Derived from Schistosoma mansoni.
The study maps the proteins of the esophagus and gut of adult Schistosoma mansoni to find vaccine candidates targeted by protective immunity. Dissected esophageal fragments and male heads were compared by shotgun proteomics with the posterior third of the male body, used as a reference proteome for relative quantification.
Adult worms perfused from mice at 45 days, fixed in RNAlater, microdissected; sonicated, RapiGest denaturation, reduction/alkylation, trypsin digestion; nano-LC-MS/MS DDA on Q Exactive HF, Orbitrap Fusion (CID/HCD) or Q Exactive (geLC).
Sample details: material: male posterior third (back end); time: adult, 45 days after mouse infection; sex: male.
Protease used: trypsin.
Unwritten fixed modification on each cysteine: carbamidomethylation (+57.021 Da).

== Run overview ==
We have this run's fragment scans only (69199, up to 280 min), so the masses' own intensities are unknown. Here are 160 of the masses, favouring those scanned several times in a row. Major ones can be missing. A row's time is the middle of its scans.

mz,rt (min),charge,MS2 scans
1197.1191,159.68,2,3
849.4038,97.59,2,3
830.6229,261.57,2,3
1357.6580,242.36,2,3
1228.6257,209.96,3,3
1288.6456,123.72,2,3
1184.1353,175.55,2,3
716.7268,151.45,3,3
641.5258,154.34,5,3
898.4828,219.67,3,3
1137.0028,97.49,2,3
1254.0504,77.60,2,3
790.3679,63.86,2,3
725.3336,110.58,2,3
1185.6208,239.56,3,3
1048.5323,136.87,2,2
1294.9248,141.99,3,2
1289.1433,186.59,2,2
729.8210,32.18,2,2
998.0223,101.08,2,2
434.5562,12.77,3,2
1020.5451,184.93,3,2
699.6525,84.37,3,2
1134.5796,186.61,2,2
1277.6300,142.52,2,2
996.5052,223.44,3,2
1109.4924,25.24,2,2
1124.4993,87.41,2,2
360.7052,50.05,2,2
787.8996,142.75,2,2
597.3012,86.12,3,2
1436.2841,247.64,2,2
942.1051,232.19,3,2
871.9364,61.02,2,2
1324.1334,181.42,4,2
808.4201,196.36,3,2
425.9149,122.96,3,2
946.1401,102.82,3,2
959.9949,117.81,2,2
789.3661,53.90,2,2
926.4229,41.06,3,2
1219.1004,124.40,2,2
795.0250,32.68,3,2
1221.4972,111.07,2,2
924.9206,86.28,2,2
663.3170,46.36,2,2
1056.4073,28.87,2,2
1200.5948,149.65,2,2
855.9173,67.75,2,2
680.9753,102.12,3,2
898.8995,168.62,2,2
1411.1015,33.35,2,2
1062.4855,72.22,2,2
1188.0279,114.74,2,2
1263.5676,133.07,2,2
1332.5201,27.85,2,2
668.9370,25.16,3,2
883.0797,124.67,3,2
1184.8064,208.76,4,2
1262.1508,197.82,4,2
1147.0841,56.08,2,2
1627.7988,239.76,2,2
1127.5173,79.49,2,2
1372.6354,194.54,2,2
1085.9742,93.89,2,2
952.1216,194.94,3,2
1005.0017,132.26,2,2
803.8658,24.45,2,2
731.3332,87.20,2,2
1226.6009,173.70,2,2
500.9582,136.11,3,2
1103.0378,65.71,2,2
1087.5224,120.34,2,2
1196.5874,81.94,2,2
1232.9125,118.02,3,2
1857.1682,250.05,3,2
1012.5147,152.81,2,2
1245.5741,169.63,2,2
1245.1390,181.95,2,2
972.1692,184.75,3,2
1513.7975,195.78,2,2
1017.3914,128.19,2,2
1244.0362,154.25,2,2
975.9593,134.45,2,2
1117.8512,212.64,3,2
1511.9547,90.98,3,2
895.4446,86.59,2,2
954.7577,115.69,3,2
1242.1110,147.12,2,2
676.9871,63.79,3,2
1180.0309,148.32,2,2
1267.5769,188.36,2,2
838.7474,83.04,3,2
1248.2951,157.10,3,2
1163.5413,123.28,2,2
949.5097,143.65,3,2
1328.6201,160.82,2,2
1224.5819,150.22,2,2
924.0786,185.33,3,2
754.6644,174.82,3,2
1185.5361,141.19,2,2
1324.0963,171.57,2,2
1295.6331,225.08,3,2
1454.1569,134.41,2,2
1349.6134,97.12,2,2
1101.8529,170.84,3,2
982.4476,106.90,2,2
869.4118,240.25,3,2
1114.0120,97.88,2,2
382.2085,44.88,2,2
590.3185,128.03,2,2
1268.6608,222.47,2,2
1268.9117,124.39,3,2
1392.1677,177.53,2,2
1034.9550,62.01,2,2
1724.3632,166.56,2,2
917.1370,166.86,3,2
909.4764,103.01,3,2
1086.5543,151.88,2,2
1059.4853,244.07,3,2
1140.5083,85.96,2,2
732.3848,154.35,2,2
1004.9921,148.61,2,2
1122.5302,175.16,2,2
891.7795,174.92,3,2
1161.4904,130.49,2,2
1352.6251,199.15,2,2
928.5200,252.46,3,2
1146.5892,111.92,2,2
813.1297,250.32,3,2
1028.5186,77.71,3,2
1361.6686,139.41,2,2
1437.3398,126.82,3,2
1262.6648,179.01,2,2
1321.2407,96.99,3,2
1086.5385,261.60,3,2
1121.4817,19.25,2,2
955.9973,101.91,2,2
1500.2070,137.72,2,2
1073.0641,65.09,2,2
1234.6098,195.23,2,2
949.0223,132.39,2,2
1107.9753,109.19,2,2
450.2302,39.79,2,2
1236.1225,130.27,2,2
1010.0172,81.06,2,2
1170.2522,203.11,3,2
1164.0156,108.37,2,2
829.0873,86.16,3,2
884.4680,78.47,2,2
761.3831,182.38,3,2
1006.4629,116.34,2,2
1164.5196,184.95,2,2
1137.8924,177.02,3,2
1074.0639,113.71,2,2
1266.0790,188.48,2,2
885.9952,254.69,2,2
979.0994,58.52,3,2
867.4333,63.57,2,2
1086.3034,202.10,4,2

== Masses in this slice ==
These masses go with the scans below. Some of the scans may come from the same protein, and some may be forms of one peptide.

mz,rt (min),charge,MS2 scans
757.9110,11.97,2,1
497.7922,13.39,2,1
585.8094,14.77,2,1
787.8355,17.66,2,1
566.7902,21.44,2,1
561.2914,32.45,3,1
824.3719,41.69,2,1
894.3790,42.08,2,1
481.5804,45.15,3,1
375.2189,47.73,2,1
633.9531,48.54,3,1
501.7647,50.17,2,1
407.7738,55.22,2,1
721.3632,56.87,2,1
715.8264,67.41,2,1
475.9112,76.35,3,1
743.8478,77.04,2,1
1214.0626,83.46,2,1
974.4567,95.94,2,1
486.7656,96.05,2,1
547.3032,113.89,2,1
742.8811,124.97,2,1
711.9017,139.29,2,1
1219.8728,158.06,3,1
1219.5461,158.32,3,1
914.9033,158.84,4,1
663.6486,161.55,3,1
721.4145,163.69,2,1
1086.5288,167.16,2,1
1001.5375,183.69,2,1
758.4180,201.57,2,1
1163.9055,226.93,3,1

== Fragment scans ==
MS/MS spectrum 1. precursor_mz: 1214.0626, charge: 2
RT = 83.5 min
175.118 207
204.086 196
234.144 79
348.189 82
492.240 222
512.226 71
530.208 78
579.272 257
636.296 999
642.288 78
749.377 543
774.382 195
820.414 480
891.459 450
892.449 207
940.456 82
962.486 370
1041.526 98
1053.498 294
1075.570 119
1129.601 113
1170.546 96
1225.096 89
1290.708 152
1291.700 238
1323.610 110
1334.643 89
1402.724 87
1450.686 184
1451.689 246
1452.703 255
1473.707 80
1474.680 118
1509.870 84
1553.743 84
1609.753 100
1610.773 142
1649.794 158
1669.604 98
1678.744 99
Hits: {"SGVGGGTGSASGTSSSDLAAALGSGSNSK": 0.90}
Source protein: 26S proteasome non-ATPase regulatory subunit 1 (A0A5K4FCI3)
Annotation: y7 (636.296), y8 (749.377), y9 (820.414), y11 (962.486), y6 (579.272), y16 M+1 (1452.703), y16 (1451.689), y5 (492.240), y12 (1075.570), y18 (1609.753), b21 (1678.744), y28++ (1170.546), y3 (348.189), y2 (234.144), b9-H2O (642.288)

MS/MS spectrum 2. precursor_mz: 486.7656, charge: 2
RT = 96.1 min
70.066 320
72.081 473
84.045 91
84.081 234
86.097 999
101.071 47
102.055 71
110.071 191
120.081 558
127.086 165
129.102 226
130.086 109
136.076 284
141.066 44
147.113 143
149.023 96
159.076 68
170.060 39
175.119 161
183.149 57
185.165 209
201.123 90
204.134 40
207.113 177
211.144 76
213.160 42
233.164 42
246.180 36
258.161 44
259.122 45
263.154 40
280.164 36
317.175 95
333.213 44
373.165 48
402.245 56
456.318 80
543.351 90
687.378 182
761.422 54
Hits: {"VWGIDNLR": 0.90}
Source protein: Choline dehydrogenase (A0A5K4F0H9)
Annotation: imm(L/I) (86.097), imm(V) (72.081), y6 (687.378), y1 (175.119), y3 (402.245), a2 (258.161)

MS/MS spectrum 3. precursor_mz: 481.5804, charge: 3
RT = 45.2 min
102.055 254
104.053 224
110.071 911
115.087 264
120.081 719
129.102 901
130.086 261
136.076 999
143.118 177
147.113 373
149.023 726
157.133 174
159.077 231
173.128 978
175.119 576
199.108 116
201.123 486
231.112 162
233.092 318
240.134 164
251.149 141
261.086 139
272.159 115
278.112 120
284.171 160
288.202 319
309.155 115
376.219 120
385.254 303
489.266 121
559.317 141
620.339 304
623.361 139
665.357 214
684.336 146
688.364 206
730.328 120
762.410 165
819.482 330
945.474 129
Hits: {"YNPPEGTTSVLHK": 0.90}
Source protein: Proteasome subunit beta (G4VSW3)
Annotation: imm(Y) (136.076), imm(H) (110.071), y1-H2O (129.102), y1 (147.113), y1-NH3 (130.086), imm(E) (102.055), y2 (284.171), b2-NH3 (261.086), b2 (278.112), NPP internal (309.155)

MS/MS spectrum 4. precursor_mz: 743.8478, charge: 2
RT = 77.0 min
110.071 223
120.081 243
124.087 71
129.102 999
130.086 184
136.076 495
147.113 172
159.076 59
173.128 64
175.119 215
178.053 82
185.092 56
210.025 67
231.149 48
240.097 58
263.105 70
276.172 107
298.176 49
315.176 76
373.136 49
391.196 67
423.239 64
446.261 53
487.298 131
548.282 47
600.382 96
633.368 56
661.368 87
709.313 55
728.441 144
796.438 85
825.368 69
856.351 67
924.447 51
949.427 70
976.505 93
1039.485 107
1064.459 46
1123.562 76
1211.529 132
Hits: {"FKFDMEQDEAVK": 0.90}
Source protein: Proteasome subunit beta (G4VSW3)
Annotation: y1-H2O (129.102), imm(F) (120.081), y1-NH3 (130.086), y1 (147.113), y10 (1211.529), b2 (276.172), y8 (949.427), KFD internal (391.196), b3 (423.239), y4 (446.261), EQD internal (373.136), y9 (1064.459)

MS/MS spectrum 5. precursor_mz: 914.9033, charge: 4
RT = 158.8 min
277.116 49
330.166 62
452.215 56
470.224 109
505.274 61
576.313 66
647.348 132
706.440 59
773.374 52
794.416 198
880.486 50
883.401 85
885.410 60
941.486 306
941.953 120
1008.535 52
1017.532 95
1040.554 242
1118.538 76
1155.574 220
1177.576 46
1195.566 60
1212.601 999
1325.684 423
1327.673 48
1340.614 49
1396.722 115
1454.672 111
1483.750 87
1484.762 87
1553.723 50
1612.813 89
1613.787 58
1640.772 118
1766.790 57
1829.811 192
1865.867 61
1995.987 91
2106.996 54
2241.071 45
Hits: {"EFYSEADASNCMQQIIESVNYCHQNNIVHR": 0.90}
Source protein: calcium/calmodulin-dependent protein kinase (A0A3Q0KCB8)
Annotation: y15++ (941.953), y13 (1640.772), y11 (1454.672), y8 (1017.532), y16 (1995.987), y15-NH3 (1865.867), y14++ (885.410), y17-NH3 (2106.996), y12 (1553.723), y7 (880.486), b2 (277.116), y10 (1340.614), y9 (1177.576)

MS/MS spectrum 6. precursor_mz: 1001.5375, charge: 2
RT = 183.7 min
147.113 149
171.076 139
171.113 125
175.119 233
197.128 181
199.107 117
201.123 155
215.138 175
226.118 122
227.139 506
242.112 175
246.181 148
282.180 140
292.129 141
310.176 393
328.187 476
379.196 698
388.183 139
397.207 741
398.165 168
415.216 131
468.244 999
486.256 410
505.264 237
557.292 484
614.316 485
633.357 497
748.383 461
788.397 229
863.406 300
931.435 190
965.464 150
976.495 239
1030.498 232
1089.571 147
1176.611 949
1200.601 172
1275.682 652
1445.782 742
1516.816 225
Hits: {"[+42.0106]-ALTSAAGLVSLLDDKGSDVK": 0.99}
Source protein: 26S proteasome non-ATPase regulatory subunit 1 (A0A5K4FCI3)
Annotation: b5-H2O (468.244), y11 (1176.611), y14 (1445.782), b4-H2O (397.207), y12 (1275.682), b2 (227.139), y6 (633.357), b7 (614.316), b6 (557.292), b3 (328.187), y7 (748.383), b5 (486.256), b3-H2O (310.176), y8 (863.406), y9 (976.495), y5 (505.264), y15 (1516.816), LT-H2O internal (197.128), LT internal (215.138), SL internal (201.123), y1 (147.113), y2 (246.181), y10 (1089.571), DKGS internal (388.183), b4 (415.216), GL internal (171.113)

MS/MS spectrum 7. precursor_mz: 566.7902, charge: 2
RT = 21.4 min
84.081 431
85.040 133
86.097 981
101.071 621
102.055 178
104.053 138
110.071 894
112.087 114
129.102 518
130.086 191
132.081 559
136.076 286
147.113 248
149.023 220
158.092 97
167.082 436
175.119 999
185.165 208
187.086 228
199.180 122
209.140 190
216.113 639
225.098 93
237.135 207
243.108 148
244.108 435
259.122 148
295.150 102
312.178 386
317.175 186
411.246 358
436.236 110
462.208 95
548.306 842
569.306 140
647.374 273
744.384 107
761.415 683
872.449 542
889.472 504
Hits: {"GWQNVHVHR": 0.99}
Source protein: calcium/calmodulin-dependent protein kinase (A0A3Q0KCB8)
Annotation: y1 (175.119), imm(H) (110.071), y4 (548.306), y6 (761.415), a2 (216.113), imm(Q) (101.071), y7-NH3 (872.449), y7 (889.472), b2 (244.108), y2 (312.178), y3 (411.246), y5 (647.374), VH internal (237.135), VH-CO internal (209.140), QN internal (243.108), imm(R-NH3) (112.087), y6-NH3 (744.384), y2-NH3 (295.150), y1-NH3 (158.092)

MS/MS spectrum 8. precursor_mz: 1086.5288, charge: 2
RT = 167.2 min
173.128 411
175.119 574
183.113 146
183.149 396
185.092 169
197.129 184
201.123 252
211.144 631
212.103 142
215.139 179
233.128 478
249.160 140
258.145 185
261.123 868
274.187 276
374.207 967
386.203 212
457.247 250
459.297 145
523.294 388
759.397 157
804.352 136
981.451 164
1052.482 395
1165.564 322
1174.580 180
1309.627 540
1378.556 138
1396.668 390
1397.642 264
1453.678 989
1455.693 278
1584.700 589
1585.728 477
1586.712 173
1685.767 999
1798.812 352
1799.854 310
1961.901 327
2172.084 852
Hits: {"LPYITMGSGSLACMSVLESR": 0.99}
Source protein: Proteasome subunit beta (G4VSW3)
Annotation: y16 (1685.767), y14 (1453.678), b3 (374.207), PY internal (261.123), b2 (211.144), y15 (1584.700), y1 (175.119), y12 (1309.627), PY-CO internal (233.128), SL-CO internal (173.128), a2 (183.149), y9 (1052.482), y13 (1396.668), y18 (1961.901), y10 (1165.564), SL internal (201.123), GSL internal (258.145), IT-H2O internal (197.129), IT internal (215.139), y8 (981.451), SL-H2O internal (183.113)

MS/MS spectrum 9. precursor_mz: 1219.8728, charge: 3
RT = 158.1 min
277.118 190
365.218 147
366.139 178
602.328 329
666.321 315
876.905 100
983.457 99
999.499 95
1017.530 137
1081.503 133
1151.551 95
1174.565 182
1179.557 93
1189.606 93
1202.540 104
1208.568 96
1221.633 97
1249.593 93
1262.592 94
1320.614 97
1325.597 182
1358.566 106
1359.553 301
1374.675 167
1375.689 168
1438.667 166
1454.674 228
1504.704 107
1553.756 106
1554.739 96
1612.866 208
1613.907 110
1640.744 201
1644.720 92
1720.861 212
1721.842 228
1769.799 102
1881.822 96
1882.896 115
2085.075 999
Hits: {"EFYSEADASNCMQQIIESVNYCHQNNIVHR picked at isotope +1": 0.55, "another sequence or form": 0.45}
Source protein: calcium/calmodulin-dependent protein kinase (A0A3Q0KCB8), if the peptide is right
Annotation: y11 (1454.674), y13 (1640.744), b2 (277.118), y8 (1017.530), y15 (1882.896), y12 (1553.756), y14 (1769.799), y14-NH3++ (876.905), y21-NH3++ (1320.614)

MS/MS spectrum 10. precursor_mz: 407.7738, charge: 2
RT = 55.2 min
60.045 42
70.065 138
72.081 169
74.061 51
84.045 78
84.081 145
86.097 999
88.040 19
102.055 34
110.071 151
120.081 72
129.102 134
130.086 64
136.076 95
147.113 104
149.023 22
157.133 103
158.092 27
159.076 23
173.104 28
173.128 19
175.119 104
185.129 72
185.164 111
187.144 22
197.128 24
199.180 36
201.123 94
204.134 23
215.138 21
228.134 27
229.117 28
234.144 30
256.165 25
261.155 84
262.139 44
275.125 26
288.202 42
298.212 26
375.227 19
Hits: {"LAALLVSK": 0.98}
Source protein: 26S proteasome non-ATPase regulatory subunit 1 (A0A5K4FCI3)
Annotation: imm(L/I) (86.097), imm(V) (72.081), imm(K-NH3) (84.081), y1-H2O (129.102), y1 (147.113), a2 (157.133), b2 (185.129), y1-NH3 (130.086), imm(S) (60.045), y2 (234.144), ALL internal (298.212), b3 (256.165), y4-NH3++ (215.138)

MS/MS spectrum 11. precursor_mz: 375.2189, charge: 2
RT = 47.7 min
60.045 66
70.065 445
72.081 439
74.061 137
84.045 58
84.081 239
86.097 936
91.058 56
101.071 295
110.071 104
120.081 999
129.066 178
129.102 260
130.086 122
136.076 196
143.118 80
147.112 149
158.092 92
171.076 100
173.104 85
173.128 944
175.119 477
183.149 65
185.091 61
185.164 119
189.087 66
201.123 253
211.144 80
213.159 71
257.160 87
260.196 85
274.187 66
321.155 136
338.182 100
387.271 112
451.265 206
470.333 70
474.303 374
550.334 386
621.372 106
Hits: {"GAFSIVR": 0.99}
Source protein: calcium/calmodulin-dependent protein kinase (A0A3Q0KCB8)
Annotation: imm(F) (120.081), SI-CO internal (173.128), imm(L/I) (86.097), y1 (175.119), imm(V) (72.081), y4 (474.303), a2 (101.071), SI internal (201.123), b2 (129.066), IV-CO internal (185.164), y3 (387.271), y5 (621.372), y1-NH3 (158.092), y2-NH3 (257.160), IV internal (213.159), imm(S) (60.045), y2 (274.187)

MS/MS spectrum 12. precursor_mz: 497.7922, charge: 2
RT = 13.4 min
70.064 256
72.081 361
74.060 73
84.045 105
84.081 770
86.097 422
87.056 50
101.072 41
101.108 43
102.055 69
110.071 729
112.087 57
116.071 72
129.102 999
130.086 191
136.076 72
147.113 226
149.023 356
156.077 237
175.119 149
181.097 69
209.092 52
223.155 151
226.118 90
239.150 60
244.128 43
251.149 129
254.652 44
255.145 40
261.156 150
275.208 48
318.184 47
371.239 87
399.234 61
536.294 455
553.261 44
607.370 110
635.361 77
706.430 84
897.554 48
Hits: {"RLEHVVNK": 0.99}
Source protein: 26S proteasome non-ATPase regulatory subunit 1 (A0A5K4FCI3)
Annotation: y1-H2O (129.102), imm(K-NH3) (84.081), imm(H) (110.071), b4 (536.294), imm(L/I) (86.097), imm(V) (72.081), y1 (147.113), y1-NH3 (130.086), y2 (261.156), a5 (607.370), imm(E-H2O) (84.045), a3 (371.239), b5 (635.361), imm(E) (102.055), b3 (399.234), imm(R-NH3) (112.087), imm(N) (87.056), b5++ (318.184), imm(K) (101.108), y2-NH3 (244.128)

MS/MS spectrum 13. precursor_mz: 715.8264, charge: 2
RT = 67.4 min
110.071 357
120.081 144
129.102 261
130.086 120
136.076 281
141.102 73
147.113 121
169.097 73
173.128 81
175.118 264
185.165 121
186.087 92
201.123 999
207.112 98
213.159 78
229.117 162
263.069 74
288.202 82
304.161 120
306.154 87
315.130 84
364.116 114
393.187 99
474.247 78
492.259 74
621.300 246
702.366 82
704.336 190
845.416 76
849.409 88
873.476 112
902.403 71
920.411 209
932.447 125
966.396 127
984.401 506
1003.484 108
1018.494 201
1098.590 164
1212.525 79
Hits: {"DIPAHSVETM[+15.9949]DLS": 0.90}
Source protein: Proteasome subunit beta (G4VSW3)
Annotation: a2 (201.123), imm(H) (110.071), b6 (621.300), b2 (229.117), b9-H2O (932.447), TM[+15.9949]D internal (364.116), PAHS internal (393.187), b8 (849.409), PAH internal (306.154), b7-H2O (702.366), b11 (1212.525), PAHSV internal (492.259)

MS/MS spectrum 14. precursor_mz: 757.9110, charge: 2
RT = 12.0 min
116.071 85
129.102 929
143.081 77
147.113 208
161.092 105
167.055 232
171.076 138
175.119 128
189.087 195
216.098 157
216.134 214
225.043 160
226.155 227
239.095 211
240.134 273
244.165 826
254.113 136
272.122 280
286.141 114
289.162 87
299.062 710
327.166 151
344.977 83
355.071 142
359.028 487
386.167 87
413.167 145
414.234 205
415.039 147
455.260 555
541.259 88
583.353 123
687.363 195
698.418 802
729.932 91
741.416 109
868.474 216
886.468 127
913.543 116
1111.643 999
Hits: {"STTNPTSKPAASKPK": 0.90}
Source protein: Putative histone h1/h5 (G4V6K8)
Annotation: y11 (1111.643), y1-H2O (129.102), y2 (244.165), y7 (698.418), PAASK internal (455.260), b3-H2O (272.122), PAA internal (240.134), y2-H2O (226.155), y1 (147.113), PTSK internal (414.234), b2 (189.087), PAAS internal (327.166), b2-H2O (171.076), y6-H2O (583.353), y9 (913.543), PTS internal (286.141), a2 (161.092), b4-H2O (386.167)

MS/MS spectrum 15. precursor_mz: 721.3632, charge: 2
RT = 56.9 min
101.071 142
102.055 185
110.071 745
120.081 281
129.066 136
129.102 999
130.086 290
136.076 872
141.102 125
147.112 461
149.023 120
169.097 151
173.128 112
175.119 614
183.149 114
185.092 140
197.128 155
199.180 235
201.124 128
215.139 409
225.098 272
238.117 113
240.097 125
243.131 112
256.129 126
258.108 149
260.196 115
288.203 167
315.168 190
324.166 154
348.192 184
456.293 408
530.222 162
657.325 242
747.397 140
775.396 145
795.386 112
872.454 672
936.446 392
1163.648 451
Hits: {"APSIHPPYGDM[+15.9949]IK": 0.90}
Source protein: Putative histone h1/h5 (G4V6K8)
Annotation: y1-H2O (129.102), imm(Y) (136.076), imm(H) (110.071), y8-CH4SO (872.454), y1 (147.112), y8 (936.446), y1-NH3 (130.086), PPYGD internal (530.222), b2 (169.097), y7-CH4SO (775.396), b3 (256.129), a2 (141.102), y2 (260.196), b3-H2O (238.117)

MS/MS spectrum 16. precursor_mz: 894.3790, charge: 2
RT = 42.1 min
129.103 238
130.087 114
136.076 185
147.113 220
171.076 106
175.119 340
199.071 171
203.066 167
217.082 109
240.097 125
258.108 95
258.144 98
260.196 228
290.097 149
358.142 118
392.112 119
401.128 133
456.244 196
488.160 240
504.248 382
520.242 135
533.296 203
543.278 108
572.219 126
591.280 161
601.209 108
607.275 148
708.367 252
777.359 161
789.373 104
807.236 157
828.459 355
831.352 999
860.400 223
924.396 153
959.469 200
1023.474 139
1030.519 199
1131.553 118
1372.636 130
Hits: {"ESSDSSTAVM[+15.9949]EDSADIK": 0.90}
Source protein: calcium/calmodulin-dependent protein kinase (A0A3Q0KCB8)
Annotation: b5-H2O (488.160), y1-H2O (129.103), y2 (260.196), y8-CH4SO (860.400), y1 (147.113), y5 (533.296), y9-CH4SO (959.469), b2-H2O (199.071), y7 (777.359), y8 (924.396), SSD internal (290.097), y9 (1023.474), b4-H2O (401.128), M[+15.9949]ED internal (392.112), y11-CH4SO (1131.553), y1-NH3 (130.087), b2 (217.082)

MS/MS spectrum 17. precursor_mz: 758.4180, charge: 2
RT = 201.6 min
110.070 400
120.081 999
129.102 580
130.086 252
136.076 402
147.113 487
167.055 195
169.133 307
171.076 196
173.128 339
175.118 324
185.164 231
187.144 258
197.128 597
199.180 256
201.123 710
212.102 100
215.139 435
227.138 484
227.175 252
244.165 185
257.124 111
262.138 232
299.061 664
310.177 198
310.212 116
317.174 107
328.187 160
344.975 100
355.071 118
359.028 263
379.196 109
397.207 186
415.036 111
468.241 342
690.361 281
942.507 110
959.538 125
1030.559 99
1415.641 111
Compared with scan 6, this peptide measures about 486.24 Da lighter. Shared peaks include that scan's b2, b3 and y1. Moved by the same mass: scan 6's y7 to 262.138 (y2 here), y11 to 690.361 (y6 here), y14 to 959.538 (y9 here), y15 to 1030.559 (y10 here).
Hits: {"[+42.0106]-ALTSAAGLVSLLDDK": 0.99}
Source protein: 26S proteasome non-ATPase regulatory subunit 1 (A0A5K4FCI3)
Annotation: y1-H2O (129.102), y1 (147.113), b2 (227.138), b5-H2O (468.241), y6 (690.361), y1-NH3 (130.086), y2 (262.138), b3-H2O (310.177), b4-H2O (397.207), b3 (328.187), y9 (959.538), y9-NH3 (942.507), y10 (1030.559)

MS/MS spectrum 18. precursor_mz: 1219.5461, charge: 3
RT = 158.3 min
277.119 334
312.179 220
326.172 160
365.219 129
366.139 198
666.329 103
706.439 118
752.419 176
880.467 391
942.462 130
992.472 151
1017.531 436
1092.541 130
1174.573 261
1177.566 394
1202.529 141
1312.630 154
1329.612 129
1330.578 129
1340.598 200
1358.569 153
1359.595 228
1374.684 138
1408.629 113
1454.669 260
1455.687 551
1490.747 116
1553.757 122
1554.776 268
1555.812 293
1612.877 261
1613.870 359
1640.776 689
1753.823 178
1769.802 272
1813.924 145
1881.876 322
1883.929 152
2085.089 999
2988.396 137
The same neutral mass as scan 5, in a different charge state. The peaks in common include that scan's b2, y7, y8, y9, y11 and y13.
Hits: {"EFYSEADASNCMQQIIESVNYCHQNNIVHR": 0.90}
Source protein: calcium/calmodulin-dependent protein kinase (A0A3Q0KCB8)
Annotation: y13 (1640.776), y8 (1017.531), y9 (1177.566), y7 (880.467), b2 (277.119), y14 (1769.802), y11 (1454.669), y2 (312.179), y6 (752.419), y12 (1553.757)

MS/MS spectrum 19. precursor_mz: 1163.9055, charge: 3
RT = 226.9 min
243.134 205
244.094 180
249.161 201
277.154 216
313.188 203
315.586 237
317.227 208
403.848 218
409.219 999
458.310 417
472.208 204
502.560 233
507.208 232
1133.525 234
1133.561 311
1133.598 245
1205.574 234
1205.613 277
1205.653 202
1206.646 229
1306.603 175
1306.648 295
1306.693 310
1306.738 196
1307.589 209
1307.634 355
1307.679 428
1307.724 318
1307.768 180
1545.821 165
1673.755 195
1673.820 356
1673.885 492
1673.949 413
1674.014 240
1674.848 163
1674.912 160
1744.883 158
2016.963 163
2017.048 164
Hits: {"LYDDIQDEGFHYLVFDLVTGGELFEDIVAR picked at isotope +1": 0.60, "another sequence or form": 0.40}
Source protein: calcium/calmodulin-dependent protein kinase (A0A3Q0KCB8), if the peptide is right
Annotation: y4 (458.310), y11 (1205.613), b4 (507.208), b2 (277.154), a2 (249.161)

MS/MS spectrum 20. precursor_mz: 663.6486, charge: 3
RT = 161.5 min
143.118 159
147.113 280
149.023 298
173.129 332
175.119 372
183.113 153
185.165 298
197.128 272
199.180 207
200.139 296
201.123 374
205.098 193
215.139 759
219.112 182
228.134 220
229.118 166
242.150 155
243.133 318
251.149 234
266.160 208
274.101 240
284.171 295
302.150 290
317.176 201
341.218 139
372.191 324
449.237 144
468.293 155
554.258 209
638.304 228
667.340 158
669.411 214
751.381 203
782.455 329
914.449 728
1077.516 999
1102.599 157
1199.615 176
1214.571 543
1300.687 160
Hits: {"FGIGDGDLHYYLYNWR": 0.90}
Source protein: Glycylpeptide N-tetradecanoyltransferase (A0A3Q0KKD2)
Annotation: y7 (1077.516), y6 (914.449), y8 (1214.571), y1 (175.119), y4 (638.304), GIG internal (228.134), YLYN internal (554.258), y5 (751.381), b2 (205.098)

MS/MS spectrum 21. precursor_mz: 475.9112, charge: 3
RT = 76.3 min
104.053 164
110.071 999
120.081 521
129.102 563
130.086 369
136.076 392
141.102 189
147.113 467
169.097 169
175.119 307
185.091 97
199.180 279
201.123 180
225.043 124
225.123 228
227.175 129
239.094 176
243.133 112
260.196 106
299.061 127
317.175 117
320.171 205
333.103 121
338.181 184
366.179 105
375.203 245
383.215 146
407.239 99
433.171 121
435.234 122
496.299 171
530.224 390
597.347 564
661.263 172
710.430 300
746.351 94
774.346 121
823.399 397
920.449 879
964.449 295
Relative to scan 15, this peptide measures about 16.00 Da lighter. Shared peaks include that scan's b2, y1 and y2.
Hits: {"APSIHPPYGDMIK": 0.90}
Source protein: Putative histone h1/h5 (G4V6K8)
Annotation: imm(H) (110.071), y1-H2O (129.102), y1 (147.113), y7 (823.399), imm(Y) (136.076), PPYGD internal (530.224), y1-NH3 (130.086), SIH-H2O internal (320.171), a2 (141.102), SIH internal (338.181), PPYGDM internal (661.263), b2 (169.097), imm(M) (104.053), PSIH internal (435.234), PYGD internal (433.171), y2 (260.196)

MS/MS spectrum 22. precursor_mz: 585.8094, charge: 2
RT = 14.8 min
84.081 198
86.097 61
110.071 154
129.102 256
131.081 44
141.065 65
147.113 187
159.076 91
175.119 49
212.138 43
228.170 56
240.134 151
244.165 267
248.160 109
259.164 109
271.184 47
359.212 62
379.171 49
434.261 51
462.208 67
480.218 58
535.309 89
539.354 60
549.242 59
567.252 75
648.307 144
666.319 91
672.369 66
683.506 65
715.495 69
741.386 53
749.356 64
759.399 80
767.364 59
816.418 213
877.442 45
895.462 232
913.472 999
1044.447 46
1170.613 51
Hits: {"GTVPGSHTSVTK": 0.99}
Source protein: calcium/calmodulin-dependent protein kinase (A0A3Q0KCB8)
Annotation: y9 (913.472), y1-H2O (129.102), y9-H2O (895.462), y8 (816.418), imm(K-NH3) (84.081), y1 (147.113), imm(H) (110.071), b3-H2O (240.134), y2 (248.160), b2 (159.076), y5 (535.309), y7 (759.399), PGSHTS internal (567.252), y6 (672.369), b2-H2O (141.065), PGSHT internal (480.218), y7-H2O (741.386), parent (1170.613), y4 (434.261), PGSH internal (379.171), a2 (131.081)

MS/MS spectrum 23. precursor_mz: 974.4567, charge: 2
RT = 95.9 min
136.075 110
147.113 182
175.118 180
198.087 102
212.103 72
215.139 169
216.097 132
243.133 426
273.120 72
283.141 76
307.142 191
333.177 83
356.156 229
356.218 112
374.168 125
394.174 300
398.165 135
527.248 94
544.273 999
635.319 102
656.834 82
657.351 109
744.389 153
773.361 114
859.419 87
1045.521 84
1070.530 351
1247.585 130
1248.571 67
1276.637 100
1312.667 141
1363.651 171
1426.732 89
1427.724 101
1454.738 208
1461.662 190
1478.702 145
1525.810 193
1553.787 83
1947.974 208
Hits: {"SANTIDVSDSVDSLPNADK": 0.99}
Source protein: Glycylpeptide N-tetradecanoyltransferase (A0A3Q0KKD2)
Annotation: y5 (544.273), b4-H2O (356.156), y14 (1461.662), y1 (147.113), y7 (744.389), PNAD internal (398.165), y12 (1247.585), b4 (374.168), y5-NH3 (527.248), y8 (859.419), y10 (1045.521), y3 (333.177), PNA internal (283.141), b3 (273.120)

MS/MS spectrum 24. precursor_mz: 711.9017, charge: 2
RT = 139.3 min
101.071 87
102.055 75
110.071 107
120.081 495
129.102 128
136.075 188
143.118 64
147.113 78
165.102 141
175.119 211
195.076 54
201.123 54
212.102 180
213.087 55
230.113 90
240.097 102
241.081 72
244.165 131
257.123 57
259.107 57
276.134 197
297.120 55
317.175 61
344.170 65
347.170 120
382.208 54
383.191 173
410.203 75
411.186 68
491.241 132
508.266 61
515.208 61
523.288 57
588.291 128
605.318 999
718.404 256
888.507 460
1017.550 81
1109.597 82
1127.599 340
Hits: {"FQALFTSGTLLPK": 0.60, "another sequence or form": 0.40}
Source protein: Glycylpeptide N-tetradecanoyltransferase (A0A3Q0KKD2), if the peptide is right
Annotation: imm(F) (120.081), b2 (276.134), y2 (244.165), y1-H2O (129.102), b3 (347.170), imm(Q) (101.071), y1 (147.113), b2-NH3 (259.107)

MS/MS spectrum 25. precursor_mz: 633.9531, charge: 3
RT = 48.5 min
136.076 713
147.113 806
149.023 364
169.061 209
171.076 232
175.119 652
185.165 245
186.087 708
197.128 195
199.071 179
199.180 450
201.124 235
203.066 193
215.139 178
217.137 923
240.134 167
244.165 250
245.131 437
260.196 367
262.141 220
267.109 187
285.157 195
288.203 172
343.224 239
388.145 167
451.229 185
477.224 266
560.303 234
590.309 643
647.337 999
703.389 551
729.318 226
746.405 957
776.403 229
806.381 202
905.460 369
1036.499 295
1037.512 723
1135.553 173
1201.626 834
Compared with scan 16, the neutral mass is about 112.09 Da heavier. Recurring here: scan 16's y1. Shifted by that mass: that scan's y8 to 1036.499 (y9 here), y9 to 1135.553 (y10 here).
Hits: {"ESSDSSTAVMEDSADIKK": 0.90}
Source protein: calcium/calmodulin-dependent protein kinase (A0A3Q0KCB8)
Annotation: y1 (147.113), y8 (905.460), y9 (1036.499), y7 (776.403), b2-H2O (199.071), y10 (1135.553)

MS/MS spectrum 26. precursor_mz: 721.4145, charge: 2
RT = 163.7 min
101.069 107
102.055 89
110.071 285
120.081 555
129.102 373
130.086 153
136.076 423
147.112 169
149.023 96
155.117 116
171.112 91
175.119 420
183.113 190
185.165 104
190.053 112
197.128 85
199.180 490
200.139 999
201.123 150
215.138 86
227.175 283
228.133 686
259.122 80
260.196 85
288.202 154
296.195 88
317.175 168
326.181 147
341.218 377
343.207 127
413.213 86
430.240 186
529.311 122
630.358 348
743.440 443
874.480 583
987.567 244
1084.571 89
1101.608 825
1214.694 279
Hits: {"NLINLMLTVSPAR": 0.99}
Source protein: calcium/calmodulin-dependent protein kinase (A0A3Q0KCB8)
Annotation: a2 (200.139), y10 (1101.608), b2 (228.133), y8 (874.480), LI-CO internal (199.180), y7 (743.440), y1 (175.119), b3 (341.218), y6 (630.358), LI internal (227.175), y11 (1214.694), y9 (987.567), TV-H2O internal (183.113), y4 (430.240), TV internal (201.123), y3-NH3 (326.181), y3 (343.207), y5 (529.311), y10-NH3 (1084.571), y4-NH3 (413.213), LT internal (215.138), LT-H2O internal (197.128)

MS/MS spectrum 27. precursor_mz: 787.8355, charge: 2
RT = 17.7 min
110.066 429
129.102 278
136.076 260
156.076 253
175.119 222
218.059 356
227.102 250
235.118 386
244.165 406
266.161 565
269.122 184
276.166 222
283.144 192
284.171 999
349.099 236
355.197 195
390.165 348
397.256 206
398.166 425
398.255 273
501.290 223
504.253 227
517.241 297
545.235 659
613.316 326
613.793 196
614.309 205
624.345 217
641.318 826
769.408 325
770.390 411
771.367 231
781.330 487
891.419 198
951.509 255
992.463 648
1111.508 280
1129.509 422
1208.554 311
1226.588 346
Hits: {"CGMPHTQQTEETR": 0.99}
Source protein: calcium/calmodulin-dependent protein kinase (A0A3Q0KCB8)
Annotation: y8 (992.463), b2 (218.059), y10-H2O (1208.554), y9-H2O (1111.508), b3 (349.099), y1 (175.119), y2 (276.166), y7 (891.419), y10++ (613.793)

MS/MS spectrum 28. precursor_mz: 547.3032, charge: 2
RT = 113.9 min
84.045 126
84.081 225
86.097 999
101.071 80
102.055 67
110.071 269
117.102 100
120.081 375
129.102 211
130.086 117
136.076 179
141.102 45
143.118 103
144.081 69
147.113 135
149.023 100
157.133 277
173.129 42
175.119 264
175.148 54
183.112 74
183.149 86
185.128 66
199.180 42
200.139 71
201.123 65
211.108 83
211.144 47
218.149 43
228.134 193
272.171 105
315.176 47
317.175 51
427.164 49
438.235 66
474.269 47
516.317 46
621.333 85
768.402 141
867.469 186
Hits: {"AIEDLLGYAK picked at isotope +1": 0.75, "another sequence or form": 0.25}
Source protein: 26S proteasome non-ATPase regulatory subunit 1 (A0A5K4FCI3), if the peptide is right
Annotation: imm(L/I) (86.097), a2 (157.133), imm(K-NH3) (84.081), y1-H2O (129.102), imm(Y) (136.076), y1 (147.113), imm(E-H2O) (84.045), y1-NH3 (130.086), y2-H2O (200.139), imm(E) (102.055), y4 (438.235), b2 (185.128), y2-NH3 (201.123), y2 (218.149)

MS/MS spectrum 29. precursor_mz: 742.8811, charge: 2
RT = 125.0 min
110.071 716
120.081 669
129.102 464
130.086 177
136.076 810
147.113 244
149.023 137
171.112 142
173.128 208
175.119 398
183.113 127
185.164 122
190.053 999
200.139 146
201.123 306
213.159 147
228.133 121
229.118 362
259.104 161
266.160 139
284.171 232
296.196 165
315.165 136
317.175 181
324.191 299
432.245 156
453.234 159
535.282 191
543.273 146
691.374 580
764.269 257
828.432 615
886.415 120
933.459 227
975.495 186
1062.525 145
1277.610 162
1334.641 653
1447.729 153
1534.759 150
Hits: {"[-17.0265]-QLVEVNYLCVHK": 0.99}
Source protein: Glycylpeptide N-tetradecanoyltransferase (A0A3Q0KKD2)
Annotation: imm(Y) (136.076), imm(H) (110.071), y1-H2O (129.102), b3 (324.191), y1 (147.113), y2 (284.171), y7 (933.459), y1-NH3 (130.086), a3 (296.196), b4 (453.234), y4 (543.273), y2-H2O (266.160)

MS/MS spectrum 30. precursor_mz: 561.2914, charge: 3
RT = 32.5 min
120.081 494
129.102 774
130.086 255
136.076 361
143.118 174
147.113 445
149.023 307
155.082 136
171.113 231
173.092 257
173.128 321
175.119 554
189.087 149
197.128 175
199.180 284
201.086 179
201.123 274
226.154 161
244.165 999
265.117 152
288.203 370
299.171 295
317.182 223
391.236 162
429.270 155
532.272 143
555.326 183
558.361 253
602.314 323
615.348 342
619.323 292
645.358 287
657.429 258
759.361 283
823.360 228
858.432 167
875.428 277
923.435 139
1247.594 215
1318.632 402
Hits: {"LLHAAVSDTNDDVRR": 0.90}
Source protein: 26S proteasome non-ATPase regulatory subunit 1 (A0A5K4FCI3)
Annotation: y1 (175.119), y12 (1318.632), a2 (199.180), y7 (875.428), y11 (1247.594)

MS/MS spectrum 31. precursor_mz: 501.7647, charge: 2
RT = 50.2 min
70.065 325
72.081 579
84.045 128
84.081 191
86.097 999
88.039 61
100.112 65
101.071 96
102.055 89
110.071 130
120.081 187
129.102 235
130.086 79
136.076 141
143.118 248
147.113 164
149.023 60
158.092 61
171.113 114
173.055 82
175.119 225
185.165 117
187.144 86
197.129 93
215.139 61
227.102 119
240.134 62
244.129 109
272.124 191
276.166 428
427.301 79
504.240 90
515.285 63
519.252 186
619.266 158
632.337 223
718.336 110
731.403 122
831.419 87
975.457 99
Hits: {"N[+0.9840]GVVLGADTR": 0.98}
Source protein: Proteasome subunit beta (G4VSW3)
Annotation: imm(L/I) (86.097), imm(V) (72.081), y2 (276.166), LG-CO internal (143.118), y1 (175.119), y6 (632.337), b3 (272.124), y5 (519.252), y7 (731.403), LG internal (171.113), a3 (244.129), b2 (173.055), y1-NH3 (158.092), a1 (88.039)

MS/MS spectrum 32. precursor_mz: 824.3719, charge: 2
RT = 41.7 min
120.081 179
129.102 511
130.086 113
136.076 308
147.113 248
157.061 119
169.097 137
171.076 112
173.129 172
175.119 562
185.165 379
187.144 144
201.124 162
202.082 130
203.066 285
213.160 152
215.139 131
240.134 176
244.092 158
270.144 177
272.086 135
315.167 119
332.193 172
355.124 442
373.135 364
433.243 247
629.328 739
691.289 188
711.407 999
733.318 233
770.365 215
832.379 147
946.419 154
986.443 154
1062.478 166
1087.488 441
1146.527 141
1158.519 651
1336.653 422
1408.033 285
Hits: {"SDSTVATDTSSYTNAK": 0.99}
Source protein: 26S proteasome non-ATPase regulatory subunit 1 (A0A5K4FCI3)
Annotation: y11 (1158.519), y1-H2O (129.102), y10 (1087.488), b4-H2O (373.135), imm(Y) (136.076), b2 (203.066), y1 (147.113), y4 (433.243), y7 (770.365), y3 (332.193), y2-NH3 (201.124), y9 (986.443), b3-H2O (272.086), y3-NH3 (315.167), y1-NH3 (130.086)

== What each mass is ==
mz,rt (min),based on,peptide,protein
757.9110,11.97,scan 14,STTNPTSKPAASKPK,Putative histone h1/h5 (G4V6K8)
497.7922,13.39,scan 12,RLEHVVNK,26S proteasome non-ATPase regulatory subunit 1 (A0A5K4FCI3)
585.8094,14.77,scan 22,GTVPGSHTSVTK,calcium/calmodulin-dependent protein kinase (A0A3Q0KCB8)
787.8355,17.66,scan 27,CGMPHTQQTEETR,calcium/calmodulin-dependent protein kinase (A0A3Q0KCB8)
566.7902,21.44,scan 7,GWQNVHVHR,calcium/calmodulin-dependent protein kinase (A0A3Q0KCB8)
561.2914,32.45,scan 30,LLHAAVSDTNDDVRR,26S proteasome non-ATPase regulatory subunit 1 (A0A5K4FCI3)
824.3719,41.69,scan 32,SDSTVATDTSSYTNAK,26S proteasome non-ATPase regulatory subunit 1 (A0A5K4FCI3)
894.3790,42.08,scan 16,ESSDSSTAVM[+15.9949]EDSADIK,calcium/calmodulin-dependent protein kinase (A0A3Q0KCB8)
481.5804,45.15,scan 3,YNPPEGTTSVLHK,Proteasome subunit beta (G4VSW3)
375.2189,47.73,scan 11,GAFSIVR,calcium/calmodulin-dependent protein kinase (A0A3Q0KCB8)
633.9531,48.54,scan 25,ESSDSSTAVMEDSADIKK,calcium/calmodulin-dependent protein kinase (A0A3Q0KCB8)
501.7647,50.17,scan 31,N[+0.9840]GVVLGADTR,Proteasome subunit beta (G4VSW3)
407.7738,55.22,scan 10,LAALLVSK,26S proteasome non-ATPase regulatory subunit 1 (A0A5K4FCI3)
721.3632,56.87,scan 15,APSIHPPYGDM[+15.9949]IK,Putative histone h1/h5 (G4V6K8)
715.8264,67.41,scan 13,DIPAHSVETM[+15.9949]DLS,Proteasome subunit beta (G4VSW3)
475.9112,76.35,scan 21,APSIHPPYGDMIK,Putative histone h1/h5 (G4V6K8)
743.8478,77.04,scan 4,FKFDMEQDEAVK,Proteasome subunit beta (G4VSW3)
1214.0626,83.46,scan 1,SGVGGGTGSASGTSSSDLAAALGSGSNSK,26S proteasome non-ATPase regulatory subunit 1 (A0A5K4FCI3)
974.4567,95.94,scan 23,SANTIDVSDSVDSLPNADK,Glycylpeptide N-tetradecanoyltransferase (A0A3Q0KKD2)
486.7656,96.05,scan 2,VWGIDNLR,Choline dehydrogenase (A0A5K4F0H9)
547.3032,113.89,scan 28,AIEDLLGYAK picked at isotope +1 (uncertain),"26S proteasome non-ATPase regulatory subunit 1 (A0A5K4FCI3), if the peptide is right"
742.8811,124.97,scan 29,[-17.0265]-QLVEVNYLCVHK,Glycylpeptide N-tetradecanoyltransferase (A0A3Q0KKD2)
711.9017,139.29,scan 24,FQALFTSGTLLPK (uncertain),"Glycylpeptide N-tetradecanoyltransferase (A0A3Q0KKD2), if the peptide is right"
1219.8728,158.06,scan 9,EFYSEADASNCMQQIIESVNYCHQNNIVHR picked at isotope +1 (uncertain),"calcium/calmodulin-dependent protein kinase (A0A3Q0KCB8), if the peptide is right"
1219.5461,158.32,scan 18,EFYSEADASNCMQQIIESVNYCHQNNIVHR,calcium/calmodulin-dependent protein kinase (A0A3Q0KCB8)
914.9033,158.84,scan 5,EFYSEADASNCMQQIIESVNYCHQNNIVHR,calcium/calmodulin-dependent protein kinase (A0A3Q0KCB8)
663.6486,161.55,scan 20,FGIGDGDLHYYLYNWR,Glycylpeptide N-tetradecanoyltransferase (A0A3Q0KKD2)
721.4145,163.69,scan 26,NLINLMLTVSPAR,calcium/calmodulin-dependent protein kinase (A0A3Q0KCB8)
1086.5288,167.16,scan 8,LPYITMGSGSLACMSVLESR,Proteasome subunit beta (G4VSW3)
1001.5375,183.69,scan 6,[+42.0106]-ALTSAAGLVSLLDDKGSDVK,26S proteasome non-ATPase regulatory subunit 1 (A0A5K4FCI3)
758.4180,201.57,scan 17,[+42.0106]-ALTSAAGLVSLLDDK,26S proteasome non-ATPase regulatory subunit 1 (A0A5K4FCI3)
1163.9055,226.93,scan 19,LYDDIQDEGFHYLVFDLVTGGELFEDIVAR picked at isotope +1 (uncertain),"calcium/calmodulin-dependent protein kinase (A0A3Q0KCB8), if the peptide is right"

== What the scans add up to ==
- Scans 1, 6, 10, 12, 17, 30 and 32: 7 peptides of 26S proteasome non-ATPase regulatory subunit 1 (A0A5K4FCI3). These scans cover residues 2-21, 60-67, 145-152, 653-667, 1018-1046 and 1186-1201 of its 1240 residues. Scan 28 may belong here too.
- Scans 3, 4, 8, 13 and 31: 5 peptides of Proteasome subunit beta (G4VSW3). These scans cover residues 48-57, 160-191, 240-252 and 269-281 of its 281 residues.
- Scans 5, 7, 11, 16, 18, 22, 25, 26 and 27: 8 peptides of calcium/calmodulin-dependent protein kinase (A0A3Q0KCB8). These scans cover residues 21-27, 104-133, 245-257, 317-328, 336-353, 466-478 and 487-495 of its 522 residues. Scans 9 and 19 may belong here too.
- Scans 14, 15 and 21: 2 peptides of Putative histone h1/h5 (G4V6K8). These scans cover residues 29-41 and 140-154 of its 193 residues.
- Scans 20, 23 and 29: 3 peptides of Glycylpeptide N-tetradecanoyltransferase (A0A3Q0KKD2). These scans cover residues 16-34, 203-214 and 429-444 of its 458 residues. Scan 24 may belong here too.